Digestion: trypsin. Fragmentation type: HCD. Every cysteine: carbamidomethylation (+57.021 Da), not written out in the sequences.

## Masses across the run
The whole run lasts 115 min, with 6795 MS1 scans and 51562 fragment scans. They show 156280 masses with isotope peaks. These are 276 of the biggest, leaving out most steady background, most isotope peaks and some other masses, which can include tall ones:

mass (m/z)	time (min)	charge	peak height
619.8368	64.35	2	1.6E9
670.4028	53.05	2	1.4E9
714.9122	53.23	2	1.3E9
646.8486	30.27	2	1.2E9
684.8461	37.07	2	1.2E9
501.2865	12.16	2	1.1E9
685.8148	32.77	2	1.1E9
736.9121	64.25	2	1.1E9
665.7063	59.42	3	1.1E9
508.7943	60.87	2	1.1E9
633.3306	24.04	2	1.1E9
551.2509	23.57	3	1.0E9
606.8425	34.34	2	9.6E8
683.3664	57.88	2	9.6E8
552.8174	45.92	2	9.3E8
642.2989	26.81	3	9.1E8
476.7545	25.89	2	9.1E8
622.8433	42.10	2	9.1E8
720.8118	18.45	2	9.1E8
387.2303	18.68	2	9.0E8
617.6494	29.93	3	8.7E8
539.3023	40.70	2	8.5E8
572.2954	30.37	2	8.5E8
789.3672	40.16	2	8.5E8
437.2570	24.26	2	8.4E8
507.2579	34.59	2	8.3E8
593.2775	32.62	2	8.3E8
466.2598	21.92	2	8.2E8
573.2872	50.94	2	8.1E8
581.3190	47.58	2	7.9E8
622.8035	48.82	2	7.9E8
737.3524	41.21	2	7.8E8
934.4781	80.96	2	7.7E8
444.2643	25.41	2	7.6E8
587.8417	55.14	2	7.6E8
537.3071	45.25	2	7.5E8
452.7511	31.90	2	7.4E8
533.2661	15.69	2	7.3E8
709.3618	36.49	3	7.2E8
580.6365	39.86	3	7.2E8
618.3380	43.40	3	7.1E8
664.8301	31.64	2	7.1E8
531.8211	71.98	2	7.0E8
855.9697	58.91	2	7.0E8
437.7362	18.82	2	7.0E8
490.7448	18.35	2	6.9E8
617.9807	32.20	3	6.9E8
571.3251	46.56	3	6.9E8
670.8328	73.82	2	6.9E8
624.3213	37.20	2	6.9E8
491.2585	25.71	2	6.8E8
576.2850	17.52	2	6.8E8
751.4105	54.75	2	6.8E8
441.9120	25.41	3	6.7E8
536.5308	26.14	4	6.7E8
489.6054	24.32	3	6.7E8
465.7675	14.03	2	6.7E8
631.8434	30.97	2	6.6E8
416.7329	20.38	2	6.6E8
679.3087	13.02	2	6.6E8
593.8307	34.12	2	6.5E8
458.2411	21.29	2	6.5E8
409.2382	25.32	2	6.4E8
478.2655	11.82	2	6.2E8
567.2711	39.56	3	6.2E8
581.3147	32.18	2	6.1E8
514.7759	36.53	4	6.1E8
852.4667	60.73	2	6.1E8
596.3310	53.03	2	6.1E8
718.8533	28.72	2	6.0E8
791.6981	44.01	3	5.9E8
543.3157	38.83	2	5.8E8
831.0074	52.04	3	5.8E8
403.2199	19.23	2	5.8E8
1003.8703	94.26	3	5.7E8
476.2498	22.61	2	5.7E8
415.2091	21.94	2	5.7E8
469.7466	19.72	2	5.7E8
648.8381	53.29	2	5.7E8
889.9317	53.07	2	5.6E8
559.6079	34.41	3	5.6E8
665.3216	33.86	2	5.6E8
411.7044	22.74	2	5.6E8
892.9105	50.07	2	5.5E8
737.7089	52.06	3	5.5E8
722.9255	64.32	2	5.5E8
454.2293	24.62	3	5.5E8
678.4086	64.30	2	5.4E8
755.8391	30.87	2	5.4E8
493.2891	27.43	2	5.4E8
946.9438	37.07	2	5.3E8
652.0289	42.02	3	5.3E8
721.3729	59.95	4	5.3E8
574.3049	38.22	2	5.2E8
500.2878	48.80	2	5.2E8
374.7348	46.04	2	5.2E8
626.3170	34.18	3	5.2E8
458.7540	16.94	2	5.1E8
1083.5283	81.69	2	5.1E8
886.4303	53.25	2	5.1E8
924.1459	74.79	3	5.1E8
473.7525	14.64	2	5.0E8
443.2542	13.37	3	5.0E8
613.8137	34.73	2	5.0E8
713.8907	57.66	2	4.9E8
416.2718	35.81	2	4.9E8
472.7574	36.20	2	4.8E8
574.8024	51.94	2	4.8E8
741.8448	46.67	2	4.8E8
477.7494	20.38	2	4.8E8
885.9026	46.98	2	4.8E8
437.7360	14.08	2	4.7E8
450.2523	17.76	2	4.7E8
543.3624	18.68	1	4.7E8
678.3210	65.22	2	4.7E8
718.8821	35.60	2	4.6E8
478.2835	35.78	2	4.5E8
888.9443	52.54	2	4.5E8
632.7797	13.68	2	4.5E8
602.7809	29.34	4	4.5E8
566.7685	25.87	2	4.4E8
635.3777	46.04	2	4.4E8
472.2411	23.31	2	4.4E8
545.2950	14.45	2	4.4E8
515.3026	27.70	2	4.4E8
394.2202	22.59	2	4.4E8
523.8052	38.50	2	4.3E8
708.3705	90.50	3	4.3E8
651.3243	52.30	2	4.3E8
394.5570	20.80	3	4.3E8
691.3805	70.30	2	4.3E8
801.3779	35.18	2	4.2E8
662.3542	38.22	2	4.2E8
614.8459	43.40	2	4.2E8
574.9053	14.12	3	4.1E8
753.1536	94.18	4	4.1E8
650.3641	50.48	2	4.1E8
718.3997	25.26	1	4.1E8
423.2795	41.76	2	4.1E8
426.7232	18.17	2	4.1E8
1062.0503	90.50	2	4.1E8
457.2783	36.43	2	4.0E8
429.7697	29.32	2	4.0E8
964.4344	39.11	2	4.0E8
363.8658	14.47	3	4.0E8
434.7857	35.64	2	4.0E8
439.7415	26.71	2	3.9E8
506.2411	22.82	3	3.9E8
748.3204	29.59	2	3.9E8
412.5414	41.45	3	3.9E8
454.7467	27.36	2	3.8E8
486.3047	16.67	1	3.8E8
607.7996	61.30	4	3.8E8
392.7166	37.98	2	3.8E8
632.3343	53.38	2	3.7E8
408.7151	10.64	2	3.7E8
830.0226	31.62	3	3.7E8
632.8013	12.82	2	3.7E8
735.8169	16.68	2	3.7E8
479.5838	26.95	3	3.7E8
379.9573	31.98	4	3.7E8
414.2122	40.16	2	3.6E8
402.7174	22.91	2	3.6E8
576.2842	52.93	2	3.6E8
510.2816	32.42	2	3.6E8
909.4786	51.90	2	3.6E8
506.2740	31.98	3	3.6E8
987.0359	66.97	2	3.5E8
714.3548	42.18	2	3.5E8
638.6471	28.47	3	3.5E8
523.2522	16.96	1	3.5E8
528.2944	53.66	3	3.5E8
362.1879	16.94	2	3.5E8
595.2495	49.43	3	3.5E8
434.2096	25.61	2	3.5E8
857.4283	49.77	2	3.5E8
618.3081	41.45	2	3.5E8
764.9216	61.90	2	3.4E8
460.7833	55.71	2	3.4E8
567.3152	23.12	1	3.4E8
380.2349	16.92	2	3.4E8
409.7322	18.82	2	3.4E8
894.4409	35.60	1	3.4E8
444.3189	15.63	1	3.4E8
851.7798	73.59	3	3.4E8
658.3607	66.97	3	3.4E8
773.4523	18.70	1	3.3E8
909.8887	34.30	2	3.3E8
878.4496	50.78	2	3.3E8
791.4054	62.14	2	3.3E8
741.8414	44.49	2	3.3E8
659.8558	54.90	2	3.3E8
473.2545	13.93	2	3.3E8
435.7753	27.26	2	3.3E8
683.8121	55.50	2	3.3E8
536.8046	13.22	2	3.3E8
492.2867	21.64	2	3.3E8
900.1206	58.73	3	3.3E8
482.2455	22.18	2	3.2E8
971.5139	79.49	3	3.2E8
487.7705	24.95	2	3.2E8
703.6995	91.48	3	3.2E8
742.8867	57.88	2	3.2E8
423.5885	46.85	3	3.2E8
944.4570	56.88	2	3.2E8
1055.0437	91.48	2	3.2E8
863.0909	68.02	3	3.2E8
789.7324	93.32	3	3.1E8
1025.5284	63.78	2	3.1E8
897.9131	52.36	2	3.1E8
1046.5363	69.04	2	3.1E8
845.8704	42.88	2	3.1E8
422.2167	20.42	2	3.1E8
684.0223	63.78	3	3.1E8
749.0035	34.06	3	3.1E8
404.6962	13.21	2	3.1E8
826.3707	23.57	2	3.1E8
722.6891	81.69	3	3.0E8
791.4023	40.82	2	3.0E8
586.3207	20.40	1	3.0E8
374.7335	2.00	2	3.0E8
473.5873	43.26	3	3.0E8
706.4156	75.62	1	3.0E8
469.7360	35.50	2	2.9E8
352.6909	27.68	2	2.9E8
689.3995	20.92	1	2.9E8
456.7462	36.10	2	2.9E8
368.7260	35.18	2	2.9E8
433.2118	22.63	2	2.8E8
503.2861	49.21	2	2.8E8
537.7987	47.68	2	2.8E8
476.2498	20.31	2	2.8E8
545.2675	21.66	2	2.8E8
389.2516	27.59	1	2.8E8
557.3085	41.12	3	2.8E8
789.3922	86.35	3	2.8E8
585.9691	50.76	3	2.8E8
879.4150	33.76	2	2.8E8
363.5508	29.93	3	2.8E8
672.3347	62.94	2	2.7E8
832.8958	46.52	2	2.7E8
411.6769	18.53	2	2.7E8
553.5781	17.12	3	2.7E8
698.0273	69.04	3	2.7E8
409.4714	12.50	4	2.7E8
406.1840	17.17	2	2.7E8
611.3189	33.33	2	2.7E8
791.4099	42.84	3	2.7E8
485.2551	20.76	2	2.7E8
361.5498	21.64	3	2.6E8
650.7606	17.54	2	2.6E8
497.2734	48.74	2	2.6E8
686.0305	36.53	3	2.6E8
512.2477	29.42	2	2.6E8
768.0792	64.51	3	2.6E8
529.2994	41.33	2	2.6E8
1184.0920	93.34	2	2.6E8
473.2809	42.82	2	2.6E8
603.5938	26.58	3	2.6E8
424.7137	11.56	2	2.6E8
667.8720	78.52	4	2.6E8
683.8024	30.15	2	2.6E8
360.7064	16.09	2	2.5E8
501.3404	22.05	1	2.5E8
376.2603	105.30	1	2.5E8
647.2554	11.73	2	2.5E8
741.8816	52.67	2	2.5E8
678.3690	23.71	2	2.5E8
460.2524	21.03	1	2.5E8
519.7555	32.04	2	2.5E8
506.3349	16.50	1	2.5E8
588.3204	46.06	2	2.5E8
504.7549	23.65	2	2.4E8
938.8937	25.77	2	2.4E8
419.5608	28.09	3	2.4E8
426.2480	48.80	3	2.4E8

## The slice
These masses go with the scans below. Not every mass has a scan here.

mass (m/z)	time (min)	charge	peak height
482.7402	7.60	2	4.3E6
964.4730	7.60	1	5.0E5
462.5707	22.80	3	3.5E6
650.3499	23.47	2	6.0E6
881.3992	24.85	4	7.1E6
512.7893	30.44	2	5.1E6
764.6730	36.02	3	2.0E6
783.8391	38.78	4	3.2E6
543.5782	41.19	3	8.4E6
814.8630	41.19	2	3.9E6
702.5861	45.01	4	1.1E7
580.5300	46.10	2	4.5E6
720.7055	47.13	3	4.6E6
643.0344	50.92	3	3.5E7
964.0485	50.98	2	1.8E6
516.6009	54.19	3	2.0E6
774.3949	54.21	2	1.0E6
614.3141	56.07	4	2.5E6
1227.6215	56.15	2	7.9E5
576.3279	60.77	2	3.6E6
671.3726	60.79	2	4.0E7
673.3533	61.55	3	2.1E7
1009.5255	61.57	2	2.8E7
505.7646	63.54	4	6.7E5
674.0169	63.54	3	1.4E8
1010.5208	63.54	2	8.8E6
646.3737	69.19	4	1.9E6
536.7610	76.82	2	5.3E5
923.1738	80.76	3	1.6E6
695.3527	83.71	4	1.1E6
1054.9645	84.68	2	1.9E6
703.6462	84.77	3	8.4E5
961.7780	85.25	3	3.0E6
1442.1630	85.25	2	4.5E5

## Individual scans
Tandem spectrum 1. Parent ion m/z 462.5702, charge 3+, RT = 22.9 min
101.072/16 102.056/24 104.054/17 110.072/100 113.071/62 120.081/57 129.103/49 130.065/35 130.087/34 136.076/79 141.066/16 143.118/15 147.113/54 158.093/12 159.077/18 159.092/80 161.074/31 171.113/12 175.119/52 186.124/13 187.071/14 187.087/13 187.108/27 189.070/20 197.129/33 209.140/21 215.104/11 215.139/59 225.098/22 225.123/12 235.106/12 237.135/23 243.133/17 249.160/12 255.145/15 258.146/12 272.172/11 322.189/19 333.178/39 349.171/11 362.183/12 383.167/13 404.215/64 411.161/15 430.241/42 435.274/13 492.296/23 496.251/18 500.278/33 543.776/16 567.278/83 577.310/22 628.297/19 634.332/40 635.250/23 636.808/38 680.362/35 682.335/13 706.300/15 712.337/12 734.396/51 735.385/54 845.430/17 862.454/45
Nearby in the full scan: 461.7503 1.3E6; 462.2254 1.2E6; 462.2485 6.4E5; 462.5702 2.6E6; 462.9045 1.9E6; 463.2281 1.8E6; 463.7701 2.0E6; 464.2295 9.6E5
Labelled peaks:
ion	m/z
y1+	175.12
y2+	322.19
y3+	435.27
y6+	734.40
y7+	862.45
y9++	543.78
y11++	636.81
b2+	171.11
y1-NH3+	158.09
y7-NH3+	845.43
y11-NH3++	628.30
a2+	143.12
GESH internal	411.16
imm. Q	101.07
imm. E	102.06
imm. H	110.07
imm. F	120.08
Suggested sequence: LGESHQGNQLFR, confident, 99%
Likely also present: GMTGFGTPR [z=2] - b2+ 189.07, y2+ 272.17, y4+ 430.24, y5+ 577.31, y6+ 634.33, y7+ 735.39

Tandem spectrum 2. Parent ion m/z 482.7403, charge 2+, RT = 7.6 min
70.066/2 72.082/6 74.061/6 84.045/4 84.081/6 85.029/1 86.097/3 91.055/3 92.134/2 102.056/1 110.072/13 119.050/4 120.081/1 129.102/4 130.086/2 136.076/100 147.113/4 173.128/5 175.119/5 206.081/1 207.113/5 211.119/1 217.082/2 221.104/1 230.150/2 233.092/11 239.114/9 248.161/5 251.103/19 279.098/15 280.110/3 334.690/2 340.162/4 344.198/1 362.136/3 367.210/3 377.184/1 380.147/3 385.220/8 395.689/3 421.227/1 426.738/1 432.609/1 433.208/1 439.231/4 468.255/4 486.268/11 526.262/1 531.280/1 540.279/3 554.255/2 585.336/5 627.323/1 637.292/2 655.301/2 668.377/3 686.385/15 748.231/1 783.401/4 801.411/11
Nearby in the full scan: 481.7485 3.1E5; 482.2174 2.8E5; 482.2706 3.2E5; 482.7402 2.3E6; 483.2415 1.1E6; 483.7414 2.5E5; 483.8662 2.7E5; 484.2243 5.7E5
Labelled peaks:
ion	m/z
y1+	147.11
y2+	248.16
y3+	385.22
y4+	486.27
y5+	585.34
y6+	686.39
y7+	801.41
b2+	279.10
b3+	380.15
y1-H2O+	129.10
y1-NH3+	130.09
y2-H2O+	230.15
y3-H2O+	367.21
y4-H2O+	468.26
y6-H2O+	668.38
y6-H2O++	334.69
y7-H2O+	783.40
b3-H2O+	362.14
a2+	251.10
TH-CO internal	211.12
DT internal	217.08
TH-H2O internal	221.10
TH internal	239.11
THT internal	340.16
TVTH internal	439.23
imm. V	72.08
imm. T	74.06
imm. K-NH3	84.08
imm. H	110.07
imm. Y	136.08
Suggested sequence: YDTVTHTK, confident, 99%

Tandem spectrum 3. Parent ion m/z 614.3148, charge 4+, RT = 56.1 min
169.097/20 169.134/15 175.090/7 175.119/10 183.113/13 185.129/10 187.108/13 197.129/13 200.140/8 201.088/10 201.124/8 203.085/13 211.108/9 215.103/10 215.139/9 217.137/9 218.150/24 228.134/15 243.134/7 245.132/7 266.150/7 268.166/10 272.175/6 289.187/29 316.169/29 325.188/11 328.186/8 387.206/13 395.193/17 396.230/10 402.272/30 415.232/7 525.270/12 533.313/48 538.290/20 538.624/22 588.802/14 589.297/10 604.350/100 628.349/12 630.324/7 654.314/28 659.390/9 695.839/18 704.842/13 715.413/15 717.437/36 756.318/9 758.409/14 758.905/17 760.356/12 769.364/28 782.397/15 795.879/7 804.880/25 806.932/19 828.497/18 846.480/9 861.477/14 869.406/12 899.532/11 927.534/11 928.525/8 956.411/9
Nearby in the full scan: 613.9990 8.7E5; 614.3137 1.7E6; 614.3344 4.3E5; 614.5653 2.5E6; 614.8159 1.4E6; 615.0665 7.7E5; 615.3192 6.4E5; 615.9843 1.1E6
Labelled peaks:
ion	m/z
y2+	218.15
y3+	289.19
y4+	402.27
y5+	533.31
y6+	604.35
y7+	717.44
y8+	846.48
b2+	169.10
b3+	268.17
b4+	396.23
b5+	525.27
b6+	654.31
b7+	782.40
b11++	588.80
b13++	704.84
b14++	769.36
b15++	804.88
b16++	869.41
y2-H2O+	200.14
y2-NH3+	201.12
y8-NH3++	415.23
b13-H2O++	695.84
b14-H2O++	760.36
b15-H2O++	795.88
PV-CO internal	169.13
AM-CO internal	175.09
IA internal	185.13
PV internal	197.13
AE internal	201.09
AM internal	203.09
EI-CO internal	215.14
ML-CO internal	217.14
VQ internal	228.13
EI internal	243.13
ML internal	245.13
PPA internal	266.15
IAM internal	316.17
PVQ internal	325.19
AMLA internal	387.21
PPAE internal	395.19
Suggested sequence: APVQEEKPPAEMTEAEIAMLAAK, confident, 98%

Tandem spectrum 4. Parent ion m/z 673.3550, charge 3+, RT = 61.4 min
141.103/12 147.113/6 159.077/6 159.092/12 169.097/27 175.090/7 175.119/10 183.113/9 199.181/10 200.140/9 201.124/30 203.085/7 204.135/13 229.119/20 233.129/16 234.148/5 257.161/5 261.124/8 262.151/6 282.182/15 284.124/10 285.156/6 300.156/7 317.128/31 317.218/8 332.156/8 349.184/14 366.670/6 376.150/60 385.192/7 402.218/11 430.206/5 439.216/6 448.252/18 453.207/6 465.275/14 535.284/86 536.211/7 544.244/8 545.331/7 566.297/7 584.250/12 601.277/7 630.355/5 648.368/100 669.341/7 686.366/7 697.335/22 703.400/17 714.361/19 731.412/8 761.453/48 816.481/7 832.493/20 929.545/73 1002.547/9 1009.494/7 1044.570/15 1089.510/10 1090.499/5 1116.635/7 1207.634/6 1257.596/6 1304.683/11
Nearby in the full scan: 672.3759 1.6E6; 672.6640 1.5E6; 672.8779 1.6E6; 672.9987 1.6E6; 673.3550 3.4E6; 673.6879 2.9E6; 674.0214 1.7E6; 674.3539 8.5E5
Labelled peaks:
ion	m/z
y1+	175.12
y2+	262.15
y3+	349.18
y4+	448.25
y5+	535.28
y6+	648.37
y7+	761.45
y8+	832.49
y9+	929.55
y9++	465.28
y10+	1044.57
y11+	1207.63
y12+	1304.68
b2+	203.09
b3+	317.13
b7+	601.28
b8+	714.36
b11+	1089.51
b13+	1257.60
y3-NH3+	332.16
y6-H2O+	630.36
b7-NH3+	584.25
b8-NH3+	697.34
a2+	175.09
a8+	686.37
PA-CO internal	141.10
PA internal	169.10
IS-H2O internal	183.11
IS internal	201.12
PY-CO internal	233.13
PY internal	261.12
PAI internal	282.18
DPA internal	284.12
NIG internal	285.16
PYD internal	376.15
PYDPA internal	544.24
Suggested sequence: MANIGGGLPYDPAIISVSSR, confident, 99%
Likely also present: SAPDGHELTVDYWEVIGK [z=3] - y1+ 147.11, b2+ 159.08, y2+ 204.14, y3+ 317.22, y5+ 545.33, y6+ 731.41, y8+ 1009.49

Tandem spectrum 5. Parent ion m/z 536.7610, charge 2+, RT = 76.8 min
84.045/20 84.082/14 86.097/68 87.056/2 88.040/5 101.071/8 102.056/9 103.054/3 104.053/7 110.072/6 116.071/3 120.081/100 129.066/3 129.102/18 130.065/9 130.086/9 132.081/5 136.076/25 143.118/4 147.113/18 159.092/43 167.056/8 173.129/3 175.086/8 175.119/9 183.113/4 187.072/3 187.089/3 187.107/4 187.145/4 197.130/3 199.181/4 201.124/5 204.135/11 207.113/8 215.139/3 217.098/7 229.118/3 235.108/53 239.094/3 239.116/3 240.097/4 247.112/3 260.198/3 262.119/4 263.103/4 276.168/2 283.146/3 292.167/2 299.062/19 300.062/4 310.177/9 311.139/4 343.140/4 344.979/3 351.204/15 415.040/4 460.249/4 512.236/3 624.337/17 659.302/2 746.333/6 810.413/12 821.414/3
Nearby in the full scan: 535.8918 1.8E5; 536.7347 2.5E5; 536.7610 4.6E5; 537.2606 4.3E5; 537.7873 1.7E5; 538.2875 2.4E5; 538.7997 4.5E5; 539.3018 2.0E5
Labelled peaks:
ion	m/z
y1+	147.11
y2+	204.14
y3+	351.20
y6+	624.34
y7+	810.41
b2+	263.10
y1-H2O+	129.10
y1-NH3+	130.09
y2-NH3+	187.11
a1+	88.04
a2+	235.11
imm. K-NH3	84.08
imm. F	120.08
imm. W	159.09
Suggested sequence: DFWSSVFGK, confident, 99%

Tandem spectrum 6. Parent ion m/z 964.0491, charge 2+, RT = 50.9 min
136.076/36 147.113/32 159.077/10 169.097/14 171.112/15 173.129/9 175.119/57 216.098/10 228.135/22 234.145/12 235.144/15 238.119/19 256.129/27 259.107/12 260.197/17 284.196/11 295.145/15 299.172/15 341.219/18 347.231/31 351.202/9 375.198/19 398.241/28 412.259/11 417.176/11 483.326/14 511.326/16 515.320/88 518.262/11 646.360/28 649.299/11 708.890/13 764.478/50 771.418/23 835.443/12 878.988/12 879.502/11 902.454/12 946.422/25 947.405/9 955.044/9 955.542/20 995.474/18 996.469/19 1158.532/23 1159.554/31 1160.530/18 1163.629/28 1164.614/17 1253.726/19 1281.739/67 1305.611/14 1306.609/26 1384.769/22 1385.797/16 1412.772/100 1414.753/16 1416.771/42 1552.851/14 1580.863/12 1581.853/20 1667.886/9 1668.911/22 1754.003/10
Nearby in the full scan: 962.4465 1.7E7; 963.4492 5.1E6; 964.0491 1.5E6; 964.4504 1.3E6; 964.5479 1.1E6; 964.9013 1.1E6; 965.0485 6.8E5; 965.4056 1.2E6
Labelled peaks:
ion	m/z
y1+	147.11
y2+	260.20
y3+	347.23
y5+	515.32
y6+	646.36
y11+	1163.63
y13+	1416.77
y13++	708.89
y16++	878.99
b2+	171.11
b3+	284.20
b4+	398.24
b5+	511.33
b7+	764.48
b12+	1281.74
b13+	1412.77
b15+	1580.86
b16+	1667.89
a5+	483.33
parent-H2O++	955.04
parent-NH3++	955.54
AS internal	159.08
PA internal	169.10
LN internal	228.14
PAS-H2O internal	238.12
PAS internal	256.13
ALN internal	299.17
LNL internal	341.22
ALNL internal	412.26
PPPPE internal	518.26
PPPPEM internal	649.30
b15+ isotope	1581.85
Suggested sequence: VALNLPRPPPPEMPASLK, confident, 99%

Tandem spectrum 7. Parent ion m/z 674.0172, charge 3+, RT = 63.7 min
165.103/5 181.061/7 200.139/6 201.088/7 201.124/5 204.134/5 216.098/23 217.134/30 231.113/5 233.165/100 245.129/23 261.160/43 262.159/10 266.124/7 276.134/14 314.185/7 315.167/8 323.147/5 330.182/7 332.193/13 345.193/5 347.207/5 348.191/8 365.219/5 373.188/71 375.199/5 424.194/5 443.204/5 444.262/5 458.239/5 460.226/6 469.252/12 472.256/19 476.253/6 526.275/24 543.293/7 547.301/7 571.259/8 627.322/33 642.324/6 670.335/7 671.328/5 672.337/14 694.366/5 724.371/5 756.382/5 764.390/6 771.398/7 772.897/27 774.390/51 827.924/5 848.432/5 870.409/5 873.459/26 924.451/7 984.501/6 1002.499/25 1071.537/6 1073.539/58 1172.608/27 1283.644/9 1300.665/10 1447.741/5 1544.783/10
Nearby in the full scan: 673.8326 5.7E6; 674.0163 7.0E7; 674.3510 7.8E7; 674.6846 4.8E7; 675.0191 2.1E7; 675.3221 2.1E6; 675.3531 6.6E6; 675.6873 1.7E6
Labelled peaks:
ion	m/z
y2+	204.13
y3+	332.19
y4+	469.25
y5+	526.28
y6+	627.32
y7+	774.39
y8+	873.46
y9+	1002.50
y10+	1073.54
y11+	1172.61
y12+	1300.67
y13+	1447.74
y13++	724.37
y14+	1544.78
y14++	772.90
b2+	261.16
b3+	348.19
b4+	476.25
b7+	848.43
y3-H2O+	314.19
y3-NH3+	315.17
y7-H2O+	756.38
y12-NH3+	1283.64
y12-NH3++	642.32
y14-NH3++	764.39
y15-H2O++	827.92
b3-H2O+	330.18
b4-H2O+	458.24
a2+	233.17
AE internal	201.09
LS internal	201.12
SQ internal	216.10
PF-CO internal	217.13
PF internal	245.13
HQ internal	266.12
FQ internal	276.13
GHQ internal	323.15
QPF internal	373.19
TGHQ internal	424.19
FTGH internal	443.20
PFQV internal	472.26
PFQVA internal	543.29
PFQVAE internal	672.34
Suggested sequence: FLSQPFQVAEVFTGHQGK, confident, 99%

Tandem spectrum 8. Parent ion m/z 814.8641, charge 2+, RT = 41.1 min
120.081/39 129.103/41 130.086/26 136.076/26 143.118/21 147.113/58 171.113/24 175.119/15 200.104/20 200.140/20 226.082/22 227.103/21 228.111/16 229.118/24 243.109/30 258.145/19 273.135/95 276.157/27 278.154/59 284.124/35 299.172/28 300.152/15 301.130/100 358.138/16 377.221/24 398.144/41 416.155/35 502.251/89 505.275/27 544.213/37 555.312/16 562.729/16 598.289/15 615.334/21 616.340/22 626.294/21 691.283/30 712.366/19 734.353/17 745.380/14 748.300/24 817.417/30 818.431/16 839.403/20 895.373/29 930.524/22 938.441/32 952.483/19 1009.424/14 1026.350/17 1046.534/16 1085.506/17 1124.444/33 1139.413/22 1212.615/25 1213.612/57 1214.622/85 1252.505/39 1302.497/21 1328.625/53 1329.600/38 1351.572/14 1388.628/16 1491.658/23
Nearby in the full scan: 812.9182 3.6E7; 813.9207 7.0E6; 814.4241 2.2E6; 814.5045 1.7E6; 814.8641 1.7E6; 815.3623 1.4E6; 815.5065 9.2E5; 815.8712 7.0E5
Labelled peaks:
ion	m/z
y1+	147.11
y2+	278.15
y3+	377.22
y4+	505.28
y6+	734.35
y8+	938.44
y9+	1085.51
y12+	1491.66
b2+	301.13
b3+	416.16
b4+	544.21
b5+	691.28
b6+	748.30
b7+	895.37
b8+	1009.42
b9+	1124.44
b9++	562.73
b10+	1252.51
b11+	1351.57
y1-H2O+	129.10
y1-NH3+	130.09
y10-H2O++	598.29
b3-H2O+	398.14
a2+	273.14
NDQ internal	358.14
imm. F	120.08
imm. Y	136.08
Suggested sequence: HYDQFGFNDQVMK, confident, 99%

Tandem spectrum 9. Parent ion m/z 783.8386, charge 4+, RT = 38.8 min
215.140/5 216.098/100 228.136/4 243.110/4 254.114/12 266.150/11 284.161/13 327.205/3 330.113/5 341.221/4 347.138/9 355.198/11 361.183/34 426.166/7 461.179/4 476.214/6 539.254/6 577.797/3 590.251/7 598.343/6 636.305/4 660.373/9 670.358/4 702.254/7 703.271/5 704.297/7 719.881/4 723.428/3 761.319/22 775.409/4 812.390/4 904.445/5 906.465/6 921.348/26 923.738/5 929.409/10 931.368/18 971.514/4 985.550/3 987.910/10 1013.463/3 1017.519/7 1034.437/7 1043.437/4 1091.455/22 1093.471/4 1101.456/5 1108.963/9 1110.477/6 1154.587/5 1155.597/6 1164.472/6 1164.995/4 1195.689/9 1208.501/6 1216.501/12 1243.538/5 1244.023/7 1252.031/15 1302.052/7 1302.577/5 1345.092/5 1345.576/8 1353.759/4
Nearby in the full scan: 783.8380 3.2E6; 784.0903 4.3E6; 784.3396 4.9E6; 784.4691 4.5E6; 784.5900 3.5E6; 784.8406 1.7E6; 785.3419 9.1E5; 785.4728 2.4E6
Labelled peaks: none
Suggested sequence: not identified
Part of the spectrum fits: AGVLAHLEDIRDEK [z=2] - b3+ 228.14, b4+ 341.22, b9+ 906.47, y8+ 1017.52, y9+ 1154.59

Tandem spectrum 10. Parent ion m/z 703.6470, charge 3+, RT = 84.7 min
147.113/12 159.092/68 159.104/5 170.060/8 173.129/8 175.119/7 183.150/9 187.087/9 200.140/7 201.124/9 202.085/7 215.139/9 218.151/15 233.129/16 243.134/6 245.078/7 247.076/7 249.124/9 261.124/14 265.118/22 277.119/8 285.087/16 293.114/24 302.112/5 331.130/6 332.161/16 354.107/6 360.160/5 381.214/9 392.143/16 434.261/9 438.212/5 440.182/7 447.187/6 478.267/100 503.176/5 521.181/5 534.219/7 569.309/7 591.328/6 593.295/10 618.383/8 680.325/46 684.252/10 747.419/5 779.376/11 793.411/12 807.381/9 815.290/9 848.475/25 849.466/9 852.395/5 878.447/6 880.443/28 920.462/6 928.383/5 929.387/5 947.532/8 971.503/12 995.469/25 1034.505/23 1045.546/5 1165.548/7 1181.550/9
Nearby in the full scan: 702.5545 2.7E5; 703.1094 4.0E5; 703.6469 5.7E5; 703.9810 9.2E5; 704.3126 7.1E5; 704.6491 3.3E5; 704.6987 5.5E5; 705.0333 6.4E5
Labelled peaks:
ion	m/z
y1+	147.11
y2+	218.15
y3+	381.21
y4+	478.27
y5+	593.30
y6+	680.33
y7+	793.41
y8+	880.44
y9+	995.47
y10+	1181.55
b2+	293.11
b3+	440.18
b5+	684.25
b6+	815.29
b7+	928.38
y2-H2O+	200.14
y2-NH3+	201.12
a2+	265.12
PY-CO internal	233.13
ED internal	245.08
DM internal	247.08
EF-CO internal	249.12
PY internal	261.12
EF internal	277.12
WD internal	302.11
PYA internal	332.16
DML internal	360.16
FED internal	392.14
DPYA internal	447.19
imm. W	159.09
b7+ isotope	929.39
Suggested sequence: YEFEDMLWDSLSDPYAK, confident, 99%

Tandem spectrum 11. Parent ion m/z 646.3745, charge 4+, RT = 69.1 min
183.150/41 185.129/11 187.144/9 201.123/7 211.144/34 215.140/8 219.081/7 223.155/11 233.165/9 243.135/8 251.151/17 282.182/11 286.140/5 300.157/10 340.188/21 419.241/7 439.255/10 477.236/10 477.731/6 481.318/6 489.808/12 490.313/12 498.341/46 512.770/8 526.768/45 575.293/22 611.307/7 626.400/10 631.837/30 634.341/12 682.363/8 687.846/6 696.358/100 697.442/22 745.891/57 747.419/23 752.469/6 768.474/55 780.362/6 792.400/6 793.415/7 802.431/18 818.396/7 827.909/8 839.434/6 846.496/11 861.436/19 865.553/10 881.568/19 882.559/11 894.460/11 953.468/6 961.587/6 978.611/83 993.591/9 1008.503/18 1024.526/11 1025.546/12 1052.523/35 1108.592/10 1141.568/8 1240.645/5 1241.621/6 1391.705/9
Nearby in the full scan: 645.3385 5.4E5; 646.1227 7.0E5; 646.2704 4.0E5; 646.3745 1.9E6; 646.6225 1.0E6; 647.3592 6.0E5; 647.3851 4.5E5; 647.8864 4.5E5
Labelled peaks:
ion	m/z
y4+	498.34
y5+	626.40
y6+	697.44
y7+	768.47
y8+	881.57
y9+	978.61
y9++	489.81
b2+	251.15
b8+	953.47
b8++	477.24
b9+	1052.52
b9++	526.77
b10++	575.29
b11++	631.84
b12+	1391.71
b12++	696.36
b13++	745.89
b14++	802.43
y4-NH3+	481.32
y9-NH3+	961.59
b12-NH3++	687.85
a2+	223.16
PI-CO internal	183.15
LA internal	185.13
PI internal	211.14
IE-CO internal	215.14
IE internal	243.14
PLA internal	282.18
LGD internal	286.14
PIE internal	340.19
VPIE internal	439.26
y9++ isotope	490.31
Suggested sequence: HLGDRYPNVPIEVLPLAAQPLLR at M+1, confident, 99%

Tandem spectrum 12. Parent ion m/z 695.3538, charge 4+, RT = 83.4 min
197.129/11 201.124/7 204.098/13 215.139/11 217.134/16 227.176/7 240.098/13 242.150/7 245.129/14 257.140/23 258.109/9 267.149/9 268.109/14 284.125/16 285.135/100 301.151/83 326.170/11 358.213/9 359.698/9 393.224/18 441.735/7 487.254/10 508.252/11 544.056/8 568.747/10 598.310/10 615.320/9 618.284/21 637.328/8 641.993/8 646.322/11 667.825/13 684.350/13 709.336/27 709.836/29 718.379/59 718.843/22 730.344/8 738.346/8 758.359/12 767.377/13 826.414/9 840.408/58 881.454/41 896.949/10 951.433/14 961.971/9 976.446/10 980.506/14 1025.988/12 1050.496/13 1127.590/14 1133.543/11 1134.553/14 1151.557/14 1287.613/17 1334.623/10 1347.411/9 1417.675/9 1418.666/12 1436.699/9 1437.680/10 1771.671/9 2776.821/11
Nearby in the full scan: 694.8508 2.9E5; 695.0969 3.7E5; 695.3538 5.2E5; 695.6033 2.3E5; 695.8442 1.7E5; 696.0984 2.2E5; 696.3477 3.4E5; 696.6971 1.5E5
Labelled peaks:
ion	m/z
y2+	204.10
y3+	301.15
b2+	285.14
b10++	568.75
b11++	618.28
b12+	1334.62
b12++	667.83
b15++	840.41
b16++	896.95
b16+++	598.31
y3-NH3+	284.13
b13-H2O+	1417.68
b13-H2O++	709.34
a2+	257.14
PFI internal	358.21
PFIE internal	487.25
b13-H2O++ isotope	709.84
Suggested sequence: FHPTAWSHGDVVTPFIEQLLAEPAN at M+2, fairly confident, 85% / FHPTAWSHGDVVTPFIEQ[Deamidated]LLAEPAN at M+1, doubtful, 5%
The 1 Da shift has two readings: isotope or deamidation.

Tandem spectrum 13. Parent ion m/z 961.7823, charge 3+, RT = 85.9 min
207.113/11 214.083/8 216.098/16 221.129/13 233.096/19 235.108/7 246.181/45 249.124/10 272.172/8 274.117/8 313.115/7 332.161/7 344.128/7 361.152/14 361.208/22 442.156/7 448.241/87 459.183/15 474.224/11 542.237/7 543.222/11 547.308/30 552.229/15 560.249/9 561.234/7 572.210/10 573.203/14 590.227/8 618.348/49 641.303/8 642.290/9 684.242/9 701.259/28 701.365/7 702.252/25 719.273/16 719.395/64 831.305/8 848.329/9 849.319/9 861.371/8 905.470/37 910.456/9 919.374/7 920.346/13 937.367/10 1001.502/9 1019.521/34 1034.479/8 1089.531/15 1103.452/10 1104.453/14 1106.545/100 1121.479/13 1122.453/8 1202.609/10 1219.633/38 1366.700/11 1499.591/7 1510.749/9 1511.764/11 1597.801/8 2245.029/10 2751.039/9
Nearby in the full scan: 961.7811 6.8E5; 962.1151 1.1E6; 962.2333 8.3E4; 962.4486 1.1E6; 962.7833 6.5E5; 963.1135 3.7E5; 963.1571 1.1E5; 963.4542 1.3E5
Labelled peaks:
ion	m/z
y2+	246.18
y3+	361.21
y4+	448.24
y5+	547.31
y6+	618.35
y7+	719.40
y8+	905.47
y9+	1019.52
y10+	1106.55
y11+	1219.63
y12+	1366.70
y14+	1510.75
y15+	1597.80
b5+	590.23
b6+	719.27
b8+	937.37
y9-H2O+	1001.50
y10-NH3+	1089.53
y11-NH3+	1202.61
b3-H2O+	344.13
b5-H2O+	572.21
b5-NH3+	573.20
b6-H2O+	701.26
b6-NH3+	702.25
b7-H2O+	848.33
b7-NH3+	849.32
b8-H2O+	919.37
b8-NH3+	920.35
b10-NH3+	1122.45
b14-H2O+	1499.59
a2+	233.10
FS-CO internal	207.11
TN internal	216.10
TF-CO internal	221.13
FS internal	235.11
TF internal	249.12
TNNE internal	459.18
y14+ isotope	1511.76
Suggested sequence: EMTNNEFATTFSGSFLSNWTAVSDVK, confident, 99%

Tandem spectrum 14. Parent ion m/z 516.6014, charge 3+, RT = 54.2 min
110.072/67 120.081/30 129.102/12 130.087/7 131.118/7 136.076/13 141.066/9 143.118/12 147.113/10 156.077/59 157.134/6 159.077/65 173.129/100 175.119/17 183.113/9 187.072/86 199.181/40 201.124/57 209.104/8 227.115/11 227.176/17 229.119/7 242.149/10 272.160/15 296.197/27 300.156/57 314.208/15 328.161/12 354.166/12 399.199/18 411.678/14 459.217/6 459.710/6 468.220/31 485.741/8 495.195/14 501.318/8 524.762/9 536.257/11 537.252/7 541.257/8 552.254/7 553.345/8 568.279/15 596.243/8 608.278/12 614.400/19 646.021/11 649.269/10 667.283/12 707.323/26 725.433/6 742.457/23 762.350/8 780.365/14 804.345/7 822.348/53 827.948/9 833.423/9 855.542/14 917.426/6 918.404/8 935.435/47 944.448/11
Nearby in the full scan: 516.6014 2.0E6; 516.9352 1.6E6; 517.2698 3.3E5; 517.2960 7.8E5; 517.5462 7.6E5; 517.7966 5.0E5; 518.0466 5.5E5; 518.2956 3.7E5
Labelled peaks:
ion	m/z
y1+	156.08
y2+	227.12
y3+	328.16
y4+	399.20
y5+	536.26
y7+	707.32
y7++	354.17
y8+	822.35
y8++	411.68
y9+	935.44
y9++	468.22
y10++	524.76
y11++	568.28
b2+	187.07
b3+	300.16
y2-H2O+	209.10
y8-H2O+	804.35
y9-H2O+	917.43
y9-NH3+	918.40
y9-H2O++	459.22
y9-NH3++	459.71
a2+	159.08
a3+	272.16
LS-CO internal	173.13
LS-H2O internal	183.11
LL-CO internal	199.18
LS internal	201.12
LL internal	227.18
IN[Deamidated] internal	229.12
LLS-H2O internal	296.20
LLS internal	314.21
imm. H	110.07
Suggested sequence: DALLSIIN[Deamidated]GNHATAH, confident, 99%

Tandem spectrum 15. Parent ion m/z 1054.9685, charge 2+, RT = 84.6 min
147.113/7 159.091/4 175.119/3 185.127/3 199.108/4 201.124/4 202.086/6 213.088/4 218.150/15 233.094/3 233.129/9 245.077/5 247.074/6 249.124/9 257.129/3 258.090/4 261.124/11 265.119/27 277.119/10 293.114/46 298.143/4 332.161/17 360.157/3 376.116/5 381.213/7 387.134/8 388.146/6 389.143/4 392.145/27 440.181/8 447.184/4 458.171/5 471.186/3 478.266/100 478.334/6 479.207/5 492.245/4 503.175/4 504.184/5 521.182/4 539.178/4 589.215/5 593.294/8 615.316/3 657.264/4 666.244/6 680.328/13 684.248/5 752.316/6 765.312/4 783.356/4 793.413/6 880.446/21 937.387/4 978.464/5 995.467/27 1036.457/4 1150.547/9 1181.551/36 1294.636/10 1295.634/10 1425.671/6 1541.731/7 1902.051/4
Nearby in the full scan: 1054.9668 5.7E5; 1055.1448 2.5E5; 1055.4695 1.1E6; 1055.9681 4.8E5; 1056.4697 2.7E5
The same neutral mass as scan 10, in a different charge state and at about the same time. Recurring here: that scan's y3+, y4+, y5+, y6+, y7+, y8+, y9+ and y10+.
Labelled peaks:
ion	m/z
y1+	147.11
y2+	218.15
y3+	381.21
y4+	478.27
y5+	593.29
y6+	680.33
y7+	793.41
y8+	880.45
y9+	995.47
y10+	1181.55
y11+	1294.64
y12+	1425.67
b2+	293.11
b3+	440.18
b5+	684.25
y2-NH3+	201.12
b5-H2O+	666.24
a2+	265.12
DP internal	213.09
PY-CO internal	233.13
ED internal	245.08
DM internal	247.07
EF-CO internal	249.12
PY internal	261.12
EF internal	277.12
PYA internal	332.16
DML internal	360.16
EDM internal	376.12
FED internal	392.15
imm. W	159.09
y11+ isotope	1295.63
Suggested sequence: YEFEDMLWDSLSDPYAK, confident, 99%

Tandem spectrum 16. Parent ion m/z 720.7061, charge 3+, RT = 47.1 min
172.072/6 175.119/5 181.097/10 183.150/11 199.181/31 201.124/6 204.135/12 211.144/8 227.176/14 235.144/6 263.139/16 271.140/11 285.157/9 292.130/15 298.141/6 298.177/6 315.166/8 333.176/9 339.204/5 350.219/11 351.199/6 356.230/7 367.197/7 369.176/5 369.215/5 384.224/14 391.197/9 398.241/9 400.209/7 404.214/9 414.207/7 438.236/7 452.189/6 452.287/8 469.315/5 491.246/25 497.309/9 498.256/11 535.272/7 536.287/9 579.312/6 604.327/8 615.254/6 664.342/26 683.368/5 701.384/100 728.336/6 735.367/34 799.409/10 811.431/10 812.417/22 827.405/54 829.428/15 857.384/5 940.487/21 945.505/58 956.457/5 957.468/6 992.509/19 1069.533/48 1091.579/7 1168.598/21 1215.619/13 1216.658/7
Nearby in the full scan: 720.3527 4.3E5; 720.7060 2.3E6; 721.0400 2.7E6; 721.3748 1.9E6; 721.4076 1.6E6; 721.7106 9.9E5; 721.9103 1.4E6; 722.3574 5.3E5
Labelled peaks:
ion	m/z
y2+	204.14
y3+	333.18
y4+	404.21
y5+	491.25
y6+	604.33
y7+	701.38
y7++	351.20
y8+	829.43
y9+	992.51
y10+	1091.58
b3+	350.22
b5+	536.29
b6+	664.34
b7+	827.41
b7++	414.21
b8+	940.49
b9+	1069.53
b9++	535.27
b10+	1168.60
y3-H2O+	315.17
y7-H2O+	683.37
y8-H2O+	811.43
y8-NH3+	812.42
a7+	799.41
PL-CO internal	183.15
LS internal	201.12
PL internal	211.14
VY-CO internal	235.14
VY internal	263.14
QY internal	292.13
PLS internal	298.18
QPL internal	339.20
PLSA internal	369.22
VYQ internal	391.20
HGEQ internal	452.19
PLSAE internal	498.26
Suggested sequence: VLHGEQYIEVYQPLSAEGK, confident, 99%
Likely also present: IIGNVPLPAEAYGK [z=2] - b2+ 227.18, y3+ 367.20, b4+ 398.24, y4+ 438.24, b5+ 497.31, y7+ 735.37, y9+ 945.51

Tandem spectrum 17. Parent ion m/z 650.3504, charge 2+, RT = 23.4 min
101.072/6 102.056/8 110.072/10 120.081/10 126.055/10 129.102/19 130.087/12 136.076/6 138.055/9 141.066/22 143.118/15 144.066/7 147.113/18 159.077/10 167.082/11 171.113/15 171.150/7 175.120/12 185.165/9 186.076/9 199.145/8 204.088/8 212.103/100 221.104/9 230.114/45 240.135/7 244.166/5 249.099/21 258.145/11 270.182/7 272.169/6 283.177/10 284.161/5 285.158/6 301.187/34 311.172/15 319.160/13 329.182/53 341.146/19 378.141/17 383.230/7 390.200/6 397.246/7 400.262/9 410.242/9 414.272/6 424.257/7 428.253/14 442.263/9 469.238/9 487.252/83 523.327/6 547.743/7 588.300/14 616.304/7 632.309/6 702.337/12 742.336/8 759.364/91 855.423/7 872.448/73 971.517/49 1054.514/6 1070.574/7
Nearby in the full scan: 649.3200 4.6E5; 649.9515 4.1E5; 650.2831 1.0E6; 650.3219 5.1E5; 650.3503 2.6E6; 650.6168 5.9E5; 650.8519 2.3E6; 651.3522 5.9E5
Labelled peaks:
ion	m/z
y1+	147.11
y3+	319.16
y4+	390.20
y5+	487.25
y6+	588.30
y7+	702.34
y8+	759.36
y9+	872.45
y10+	971.52
b2+	159.08
b3+	230.11
b4+	329.18
b5+	428.25
y1-H2O+	129.10
y1-NH3+	130.09
y5-H2O+	469.24
y8-NH3+	742.34
y9-NH3+	855.42
b2-H2O+	141.07
b3-H2O+	212.10
b4-H2O+	311.17
b5-H2O+	410.24
b6-H2O+	523.33
a4+	301.19
AV-CO internal	143.12
AV internal	171.11
VV-CO internal	171.15
VV internal	199.15
AVV internal	270.18
LGN internal	285.16
PAGD internal	341.15
Suggested sequence: GTAVVLGNTPAGDK, confident, 99%

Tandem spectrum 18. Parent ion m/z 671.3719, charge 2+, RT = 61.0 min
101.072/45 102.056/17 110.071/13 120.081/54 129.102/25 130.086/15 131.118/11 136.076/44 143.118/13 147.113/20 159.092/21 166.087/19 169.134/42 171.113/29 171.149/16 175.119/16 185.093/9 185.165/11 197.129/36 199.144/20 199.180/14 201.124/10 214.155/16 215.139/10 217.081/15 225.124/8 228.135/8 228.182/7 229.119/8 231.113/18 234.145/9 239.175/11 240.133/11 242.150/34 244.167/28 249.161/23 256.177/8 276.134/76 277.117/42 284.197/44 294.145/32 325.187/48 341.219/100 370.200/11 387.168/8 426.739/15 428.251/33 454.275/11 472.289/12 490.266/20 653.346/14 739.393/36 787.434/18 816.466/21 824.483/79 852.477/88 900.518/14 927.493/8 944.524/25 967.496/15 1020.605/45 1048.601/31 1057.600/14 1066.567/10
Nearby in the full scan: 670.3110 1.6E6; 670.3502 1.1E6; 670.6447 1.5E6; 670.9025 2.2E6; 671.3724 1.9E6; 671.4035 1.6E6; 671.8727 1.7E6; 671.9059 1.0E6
Labelled peaks: none
Suggested sequence: no peptide assigned
Part of the spectrum fits: IGLIQFQISPPK [z=2] - y1+ 147.11, b2+ 171.11, y2+ 244.17, b3+ 284.20, y3+ 341.22, y4+ 428.25, y7+ 816.47, y8+ 944.52, y9+ 1057.60

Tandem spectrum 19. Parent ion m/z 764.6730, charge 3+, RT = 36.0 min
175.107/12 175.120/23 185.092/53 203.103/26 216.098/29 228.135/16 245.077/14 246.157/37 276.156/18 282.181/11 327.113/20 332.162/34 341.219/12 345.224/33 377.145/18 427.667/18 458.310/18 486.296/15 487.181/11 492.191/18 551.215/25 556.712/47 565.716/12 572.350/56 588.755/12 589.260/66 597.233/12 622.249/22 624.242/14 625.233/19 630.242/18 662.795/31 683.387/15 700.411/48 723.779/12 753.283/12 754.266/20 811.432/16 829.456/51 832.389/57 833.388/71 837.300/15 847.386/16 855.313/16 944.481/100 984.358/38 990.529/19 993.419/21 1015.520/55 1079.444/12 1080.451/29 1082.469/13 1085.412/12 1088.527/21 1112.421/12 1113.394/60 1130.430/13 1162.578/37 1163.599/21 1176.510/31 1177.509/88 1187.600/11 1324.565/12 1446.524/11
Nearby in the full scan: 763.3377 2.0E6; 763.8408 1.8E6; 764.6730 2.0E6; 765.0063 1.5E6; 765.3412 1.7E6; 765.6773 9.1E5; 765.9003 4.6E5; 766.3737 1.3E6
Labelled peaks:
ion	m/z
y1+	175.12
y2+	246.16
y3+	345.22
y4+	458.31
y5+	572.35
y6+	700.41
y7+	829.46
y8+	944.48
y9+	1015.52
y10+	1162.58
y19++	1082.47
b2+	216.10
b10+	1130.43
b10++	565.72
y6-NH3+	683.39
b5-H2O+	487.18
b6-H2O+	624.24
b7-H2O+	753.28
b7-NH3+	754.27
b7-H2O++	377.15
b8-NH3+	855.31
b8-H2O++	427.67
b9-NH3+	984.36
b9-H2O++	492.19
b10-H2O+	1112.42
b10-NH3+	1113.39
b10-H2O++	556.71
b11-H2O++	630.24
b13-NH3+	1446.52
NL internal	228.14
DE internal	245.08
Suggested sequence: QSSDSHETEEFADEQNLVAR, confident, 99%

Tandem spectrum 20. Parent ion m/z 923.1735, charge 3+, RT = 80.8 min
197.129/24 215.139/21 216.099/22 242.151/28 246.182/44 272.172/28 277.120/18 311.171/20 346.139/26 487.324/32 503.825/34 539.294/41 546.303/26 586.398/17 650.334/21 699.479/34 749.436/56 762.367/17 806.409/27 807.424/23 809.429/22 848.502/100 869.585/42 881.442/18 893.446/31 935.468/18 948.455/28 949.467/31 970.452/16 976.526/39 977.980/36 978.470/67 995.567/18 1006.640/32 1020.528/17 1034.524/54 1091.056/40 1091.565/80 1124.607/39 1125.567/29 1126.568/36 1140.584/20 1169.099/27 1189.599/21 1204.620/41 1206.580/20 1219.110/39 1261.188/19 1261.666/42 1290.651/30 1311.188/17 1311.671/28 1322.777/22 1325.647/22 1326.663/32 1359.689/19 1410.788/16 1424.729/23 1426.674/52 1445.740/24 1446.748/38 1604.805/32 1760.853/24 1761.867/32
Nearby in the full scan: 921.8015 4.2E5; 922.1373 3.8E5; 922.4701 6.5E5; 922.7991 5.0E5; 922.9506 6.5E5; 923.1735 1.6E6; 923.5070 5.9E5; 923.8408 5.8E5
Labelled peaks:
ion	m/z
y2+	246.18
y5+	487.32
y6+	586.40
y7+	699.48
y9+	869.59
y10+	1006.64
y10++	503.83
b5+	539.29
b7+	749.44
b8+	848.50
b9+	995.57
b10+	1124.61
b13+	1445.74
b15+	1760.85
b16++	949.47
b17++	977.98
b18++	1034.52
b19++	1091.06
b20++	1140.58
b21++	1169.10
b22++	1204.62
b23++	1261.19
b14-H2O++	807.42
VP internal	197.13
GAL internal	242.15
FE internal	277.12
b19++ isotope	1091.57
b13+ isotope	1446.75
b15+ isotope	1761.87
Suggested sequence: RPEGVPLVFESFSWEHGILVGALVK at M+1, confident, 99%

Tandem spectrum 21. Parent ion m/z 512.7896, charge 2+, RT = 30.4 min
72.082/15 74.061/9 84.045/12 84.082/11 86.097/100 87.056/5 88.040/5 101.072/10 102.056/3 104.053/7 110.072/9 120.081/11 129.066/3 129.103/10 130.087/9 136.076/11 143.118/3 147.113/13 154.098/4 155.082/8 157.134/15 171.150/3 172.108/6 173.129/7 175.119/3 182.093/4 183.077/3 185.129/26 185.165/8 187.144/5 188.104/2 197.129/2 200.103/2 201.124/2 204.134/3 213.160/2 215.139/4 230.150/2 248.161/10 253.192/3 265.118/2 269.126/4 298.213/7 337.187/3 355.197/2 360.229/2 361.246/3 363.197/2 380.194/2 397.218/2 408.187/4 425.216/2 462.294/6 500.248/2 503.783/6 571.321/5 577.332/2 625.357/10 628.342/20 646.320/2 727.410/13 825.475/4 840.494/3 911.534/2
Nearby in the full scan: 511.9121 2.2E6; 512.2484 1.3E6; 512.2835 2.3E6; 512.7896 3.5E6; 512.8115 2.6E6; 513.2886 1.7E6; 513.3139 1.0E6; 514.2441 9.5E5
Labelled peaks:
ion	m/z
y1+	147.11
y2+	248.16
y3+	361.25
y4+	462.29
y5+	625.36
y7+	825.48
b2+	200.10
y1-H2O+	129.10
y1-NH3+	130.09
y2-H2O+	230.15
b2-H2O+	182.09
b2-NH3+	183.08
b3-H2O+	269.13
b6-H2O+	646.32
a1+	101.07
a2+	172.11
parent-H2O++	503.78
SL-CO internal	173.13
TL-CO internal	187.14
TL-H2O internal	197.13
SL internal	201.12
TL internal	215.14
YT internal	265.12
imm. T	74.06
imm. Q-NH3	84.05
imm. K-NH3	84.08
imm. L/I	86.10
imm. Y	136.08
Suggested sequence: QASLYTLTK, confident, 99%
Likely also present: IAIVGPNGVGK [z=2] - b2+ 185.13, y2+ 204.13, b3+ 298.21, y6+ 571.32, y7+ 628.34, y8+ 727.41, y9+ 840.49, y10+ 911.53

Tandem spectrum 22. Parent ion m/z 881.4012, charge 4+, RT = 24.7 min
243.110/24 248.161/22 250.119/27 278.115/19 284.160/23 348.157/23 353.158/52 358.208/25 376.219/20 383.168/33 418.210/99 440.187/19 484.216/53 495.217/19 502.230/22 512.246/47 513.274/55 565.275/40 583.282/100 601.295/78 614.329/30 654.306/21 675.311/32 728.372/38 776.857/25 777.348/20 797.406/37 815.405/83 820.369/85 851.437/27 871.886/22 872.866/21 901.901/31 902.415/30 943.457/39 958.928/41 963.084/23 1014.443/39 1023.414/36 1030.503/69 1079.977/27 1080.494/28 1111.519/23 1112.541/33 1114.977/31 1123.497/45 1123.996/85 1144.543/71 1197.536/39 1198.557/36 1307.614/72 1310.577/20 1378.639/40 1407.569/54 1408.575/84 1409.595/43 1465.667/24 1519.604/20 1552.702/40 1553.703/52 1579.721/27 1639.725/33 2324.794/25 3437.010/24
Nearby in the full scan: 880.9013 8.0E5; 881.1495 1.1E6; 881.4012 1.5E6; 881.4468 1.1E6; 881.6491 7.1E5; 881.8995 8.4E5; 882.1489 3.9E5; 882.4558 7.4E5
Labelled peaks: none
Suggested sequence: unidentified

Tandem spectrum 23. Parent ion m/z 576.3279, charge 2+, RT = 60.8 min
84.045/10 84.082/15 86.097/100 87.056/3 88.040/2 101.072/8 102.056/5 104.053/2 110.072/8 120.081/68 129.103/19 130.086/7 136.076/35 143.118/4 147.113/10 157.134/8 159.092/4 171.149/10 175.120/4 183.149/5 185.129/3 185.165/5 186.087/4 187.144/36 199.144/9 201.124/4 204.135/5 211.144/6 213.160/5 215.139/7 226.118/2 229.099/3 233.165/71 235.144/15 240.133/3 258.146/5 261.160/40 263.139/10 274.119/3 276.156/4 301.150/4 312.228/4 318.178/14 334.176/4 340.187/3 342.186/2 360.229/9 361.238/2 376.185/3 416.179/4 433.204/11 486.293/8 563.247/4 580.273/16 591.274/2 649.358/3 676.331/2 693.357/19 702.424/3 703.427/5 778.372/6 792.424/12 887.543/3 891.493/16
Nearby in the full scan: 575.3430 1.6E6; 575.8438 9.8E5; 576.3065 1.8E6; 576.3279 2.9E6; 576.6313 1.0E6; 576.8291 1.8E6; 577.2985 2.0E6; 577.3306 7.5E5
Labelled peaks:
ion	m/z
y1+	147.11
y2+	204.14
y3+	318.18
y4+	433.20
y5+	580.27
y6+	693.36
y7+	792.42
y8+	891.49
b2+	261.16
b3+	360.23
y1-H2O+	129.10
y1-NH3+	130.09
y3-NH3+	301.15
y4-NH3+	416.18
y5-NH3+	563.25
y6-NH3+	676.33
a2+	233.17
VV-CO internal	171.15
IV-CO internal	185.17
VV internal	199.14
IV internal	213.16
IVV internal	312.23
LFD internal	376.19
imm. K-NH3	84.08
imm. L/I	86.10
imm. N	87.06
imm. D	88.04
imm. F	120.08
Suggested sequence: FIVVLFDNGK, confident, 99%

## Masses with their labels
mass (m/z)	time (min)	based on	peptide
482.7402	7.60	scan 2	YDTVTHTK
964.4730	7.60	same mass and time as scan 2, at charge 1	YDTVTHTK
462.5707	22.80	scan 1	LGESHQGNQLFR
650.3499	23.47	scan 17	GTAVVLGNTPAGDK
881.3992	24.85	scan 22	unlabelled
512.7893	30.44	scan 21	QASLYTLTK
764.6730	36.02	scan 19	QSSDSHETEEFADEQNLVAR
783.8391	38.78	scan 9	unlabelled
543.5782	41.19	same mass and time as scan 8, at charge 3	HYDQFGFNDQVMK
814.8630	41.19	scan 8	HYDQFGFNDQVMK
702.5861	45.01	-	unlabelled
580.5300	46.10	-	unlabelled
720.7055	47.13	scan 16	VLHGEQYIEVYQPLSAEGK
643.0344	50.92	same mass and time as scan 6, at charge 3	VALNLPRPPPPEMPASLK
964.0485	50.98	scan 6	VALNLPRPPPPEMPASLK
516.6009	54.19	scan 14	DALLSIIN[Deamidated]GNHATAH
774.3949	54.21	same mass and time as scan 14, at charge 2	DALLSIIN[Deamidated]GNHATAH
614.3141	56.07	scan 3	APVQEEKPPAEMTEAEIAMLAAK
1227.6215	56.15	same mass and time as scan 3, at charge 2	APVQEEKPPAEMTEAEIAMLAAK
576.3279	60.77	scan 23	FIVVLFDNGK
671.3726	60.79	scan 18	unlabelled
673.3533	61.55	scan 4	MANIGGGLPYDPAIISVSSR
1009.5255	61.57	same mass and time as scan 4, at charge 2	MANIGGGLPYDPAIISVSSR
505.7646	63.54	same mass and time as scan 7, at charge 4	FLSQPFQVAEVFTGHQGK
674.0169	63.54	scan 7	FLSQPFQVAEVFTGHQGK
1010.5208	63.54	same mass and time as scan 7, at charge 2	FLSQPFQVAEVFTGHQGK
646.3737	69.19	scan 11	HLGDRYPNVPIEVLPLAAQPLLR at M+1
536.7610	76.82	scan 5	DFWSSVFGK
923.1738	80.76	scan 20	RPEGVPLVFESFSWEHGILVGALVK at M+1
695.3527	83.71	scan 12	FHPTAWSHGDVVTPFIEQLLAEPAN at M+2
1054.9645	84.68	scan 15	YEFEDMLWDSLSDPYAK
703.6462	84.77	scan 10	YEFEDMLWDSLSDPYAK
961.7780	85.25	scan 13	EMTNNEFATTFSGSFLSNWTAVSDVK
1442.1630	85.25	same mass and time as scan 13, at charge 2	EMTNNEFATTFSGSFLSNWTAVSDVK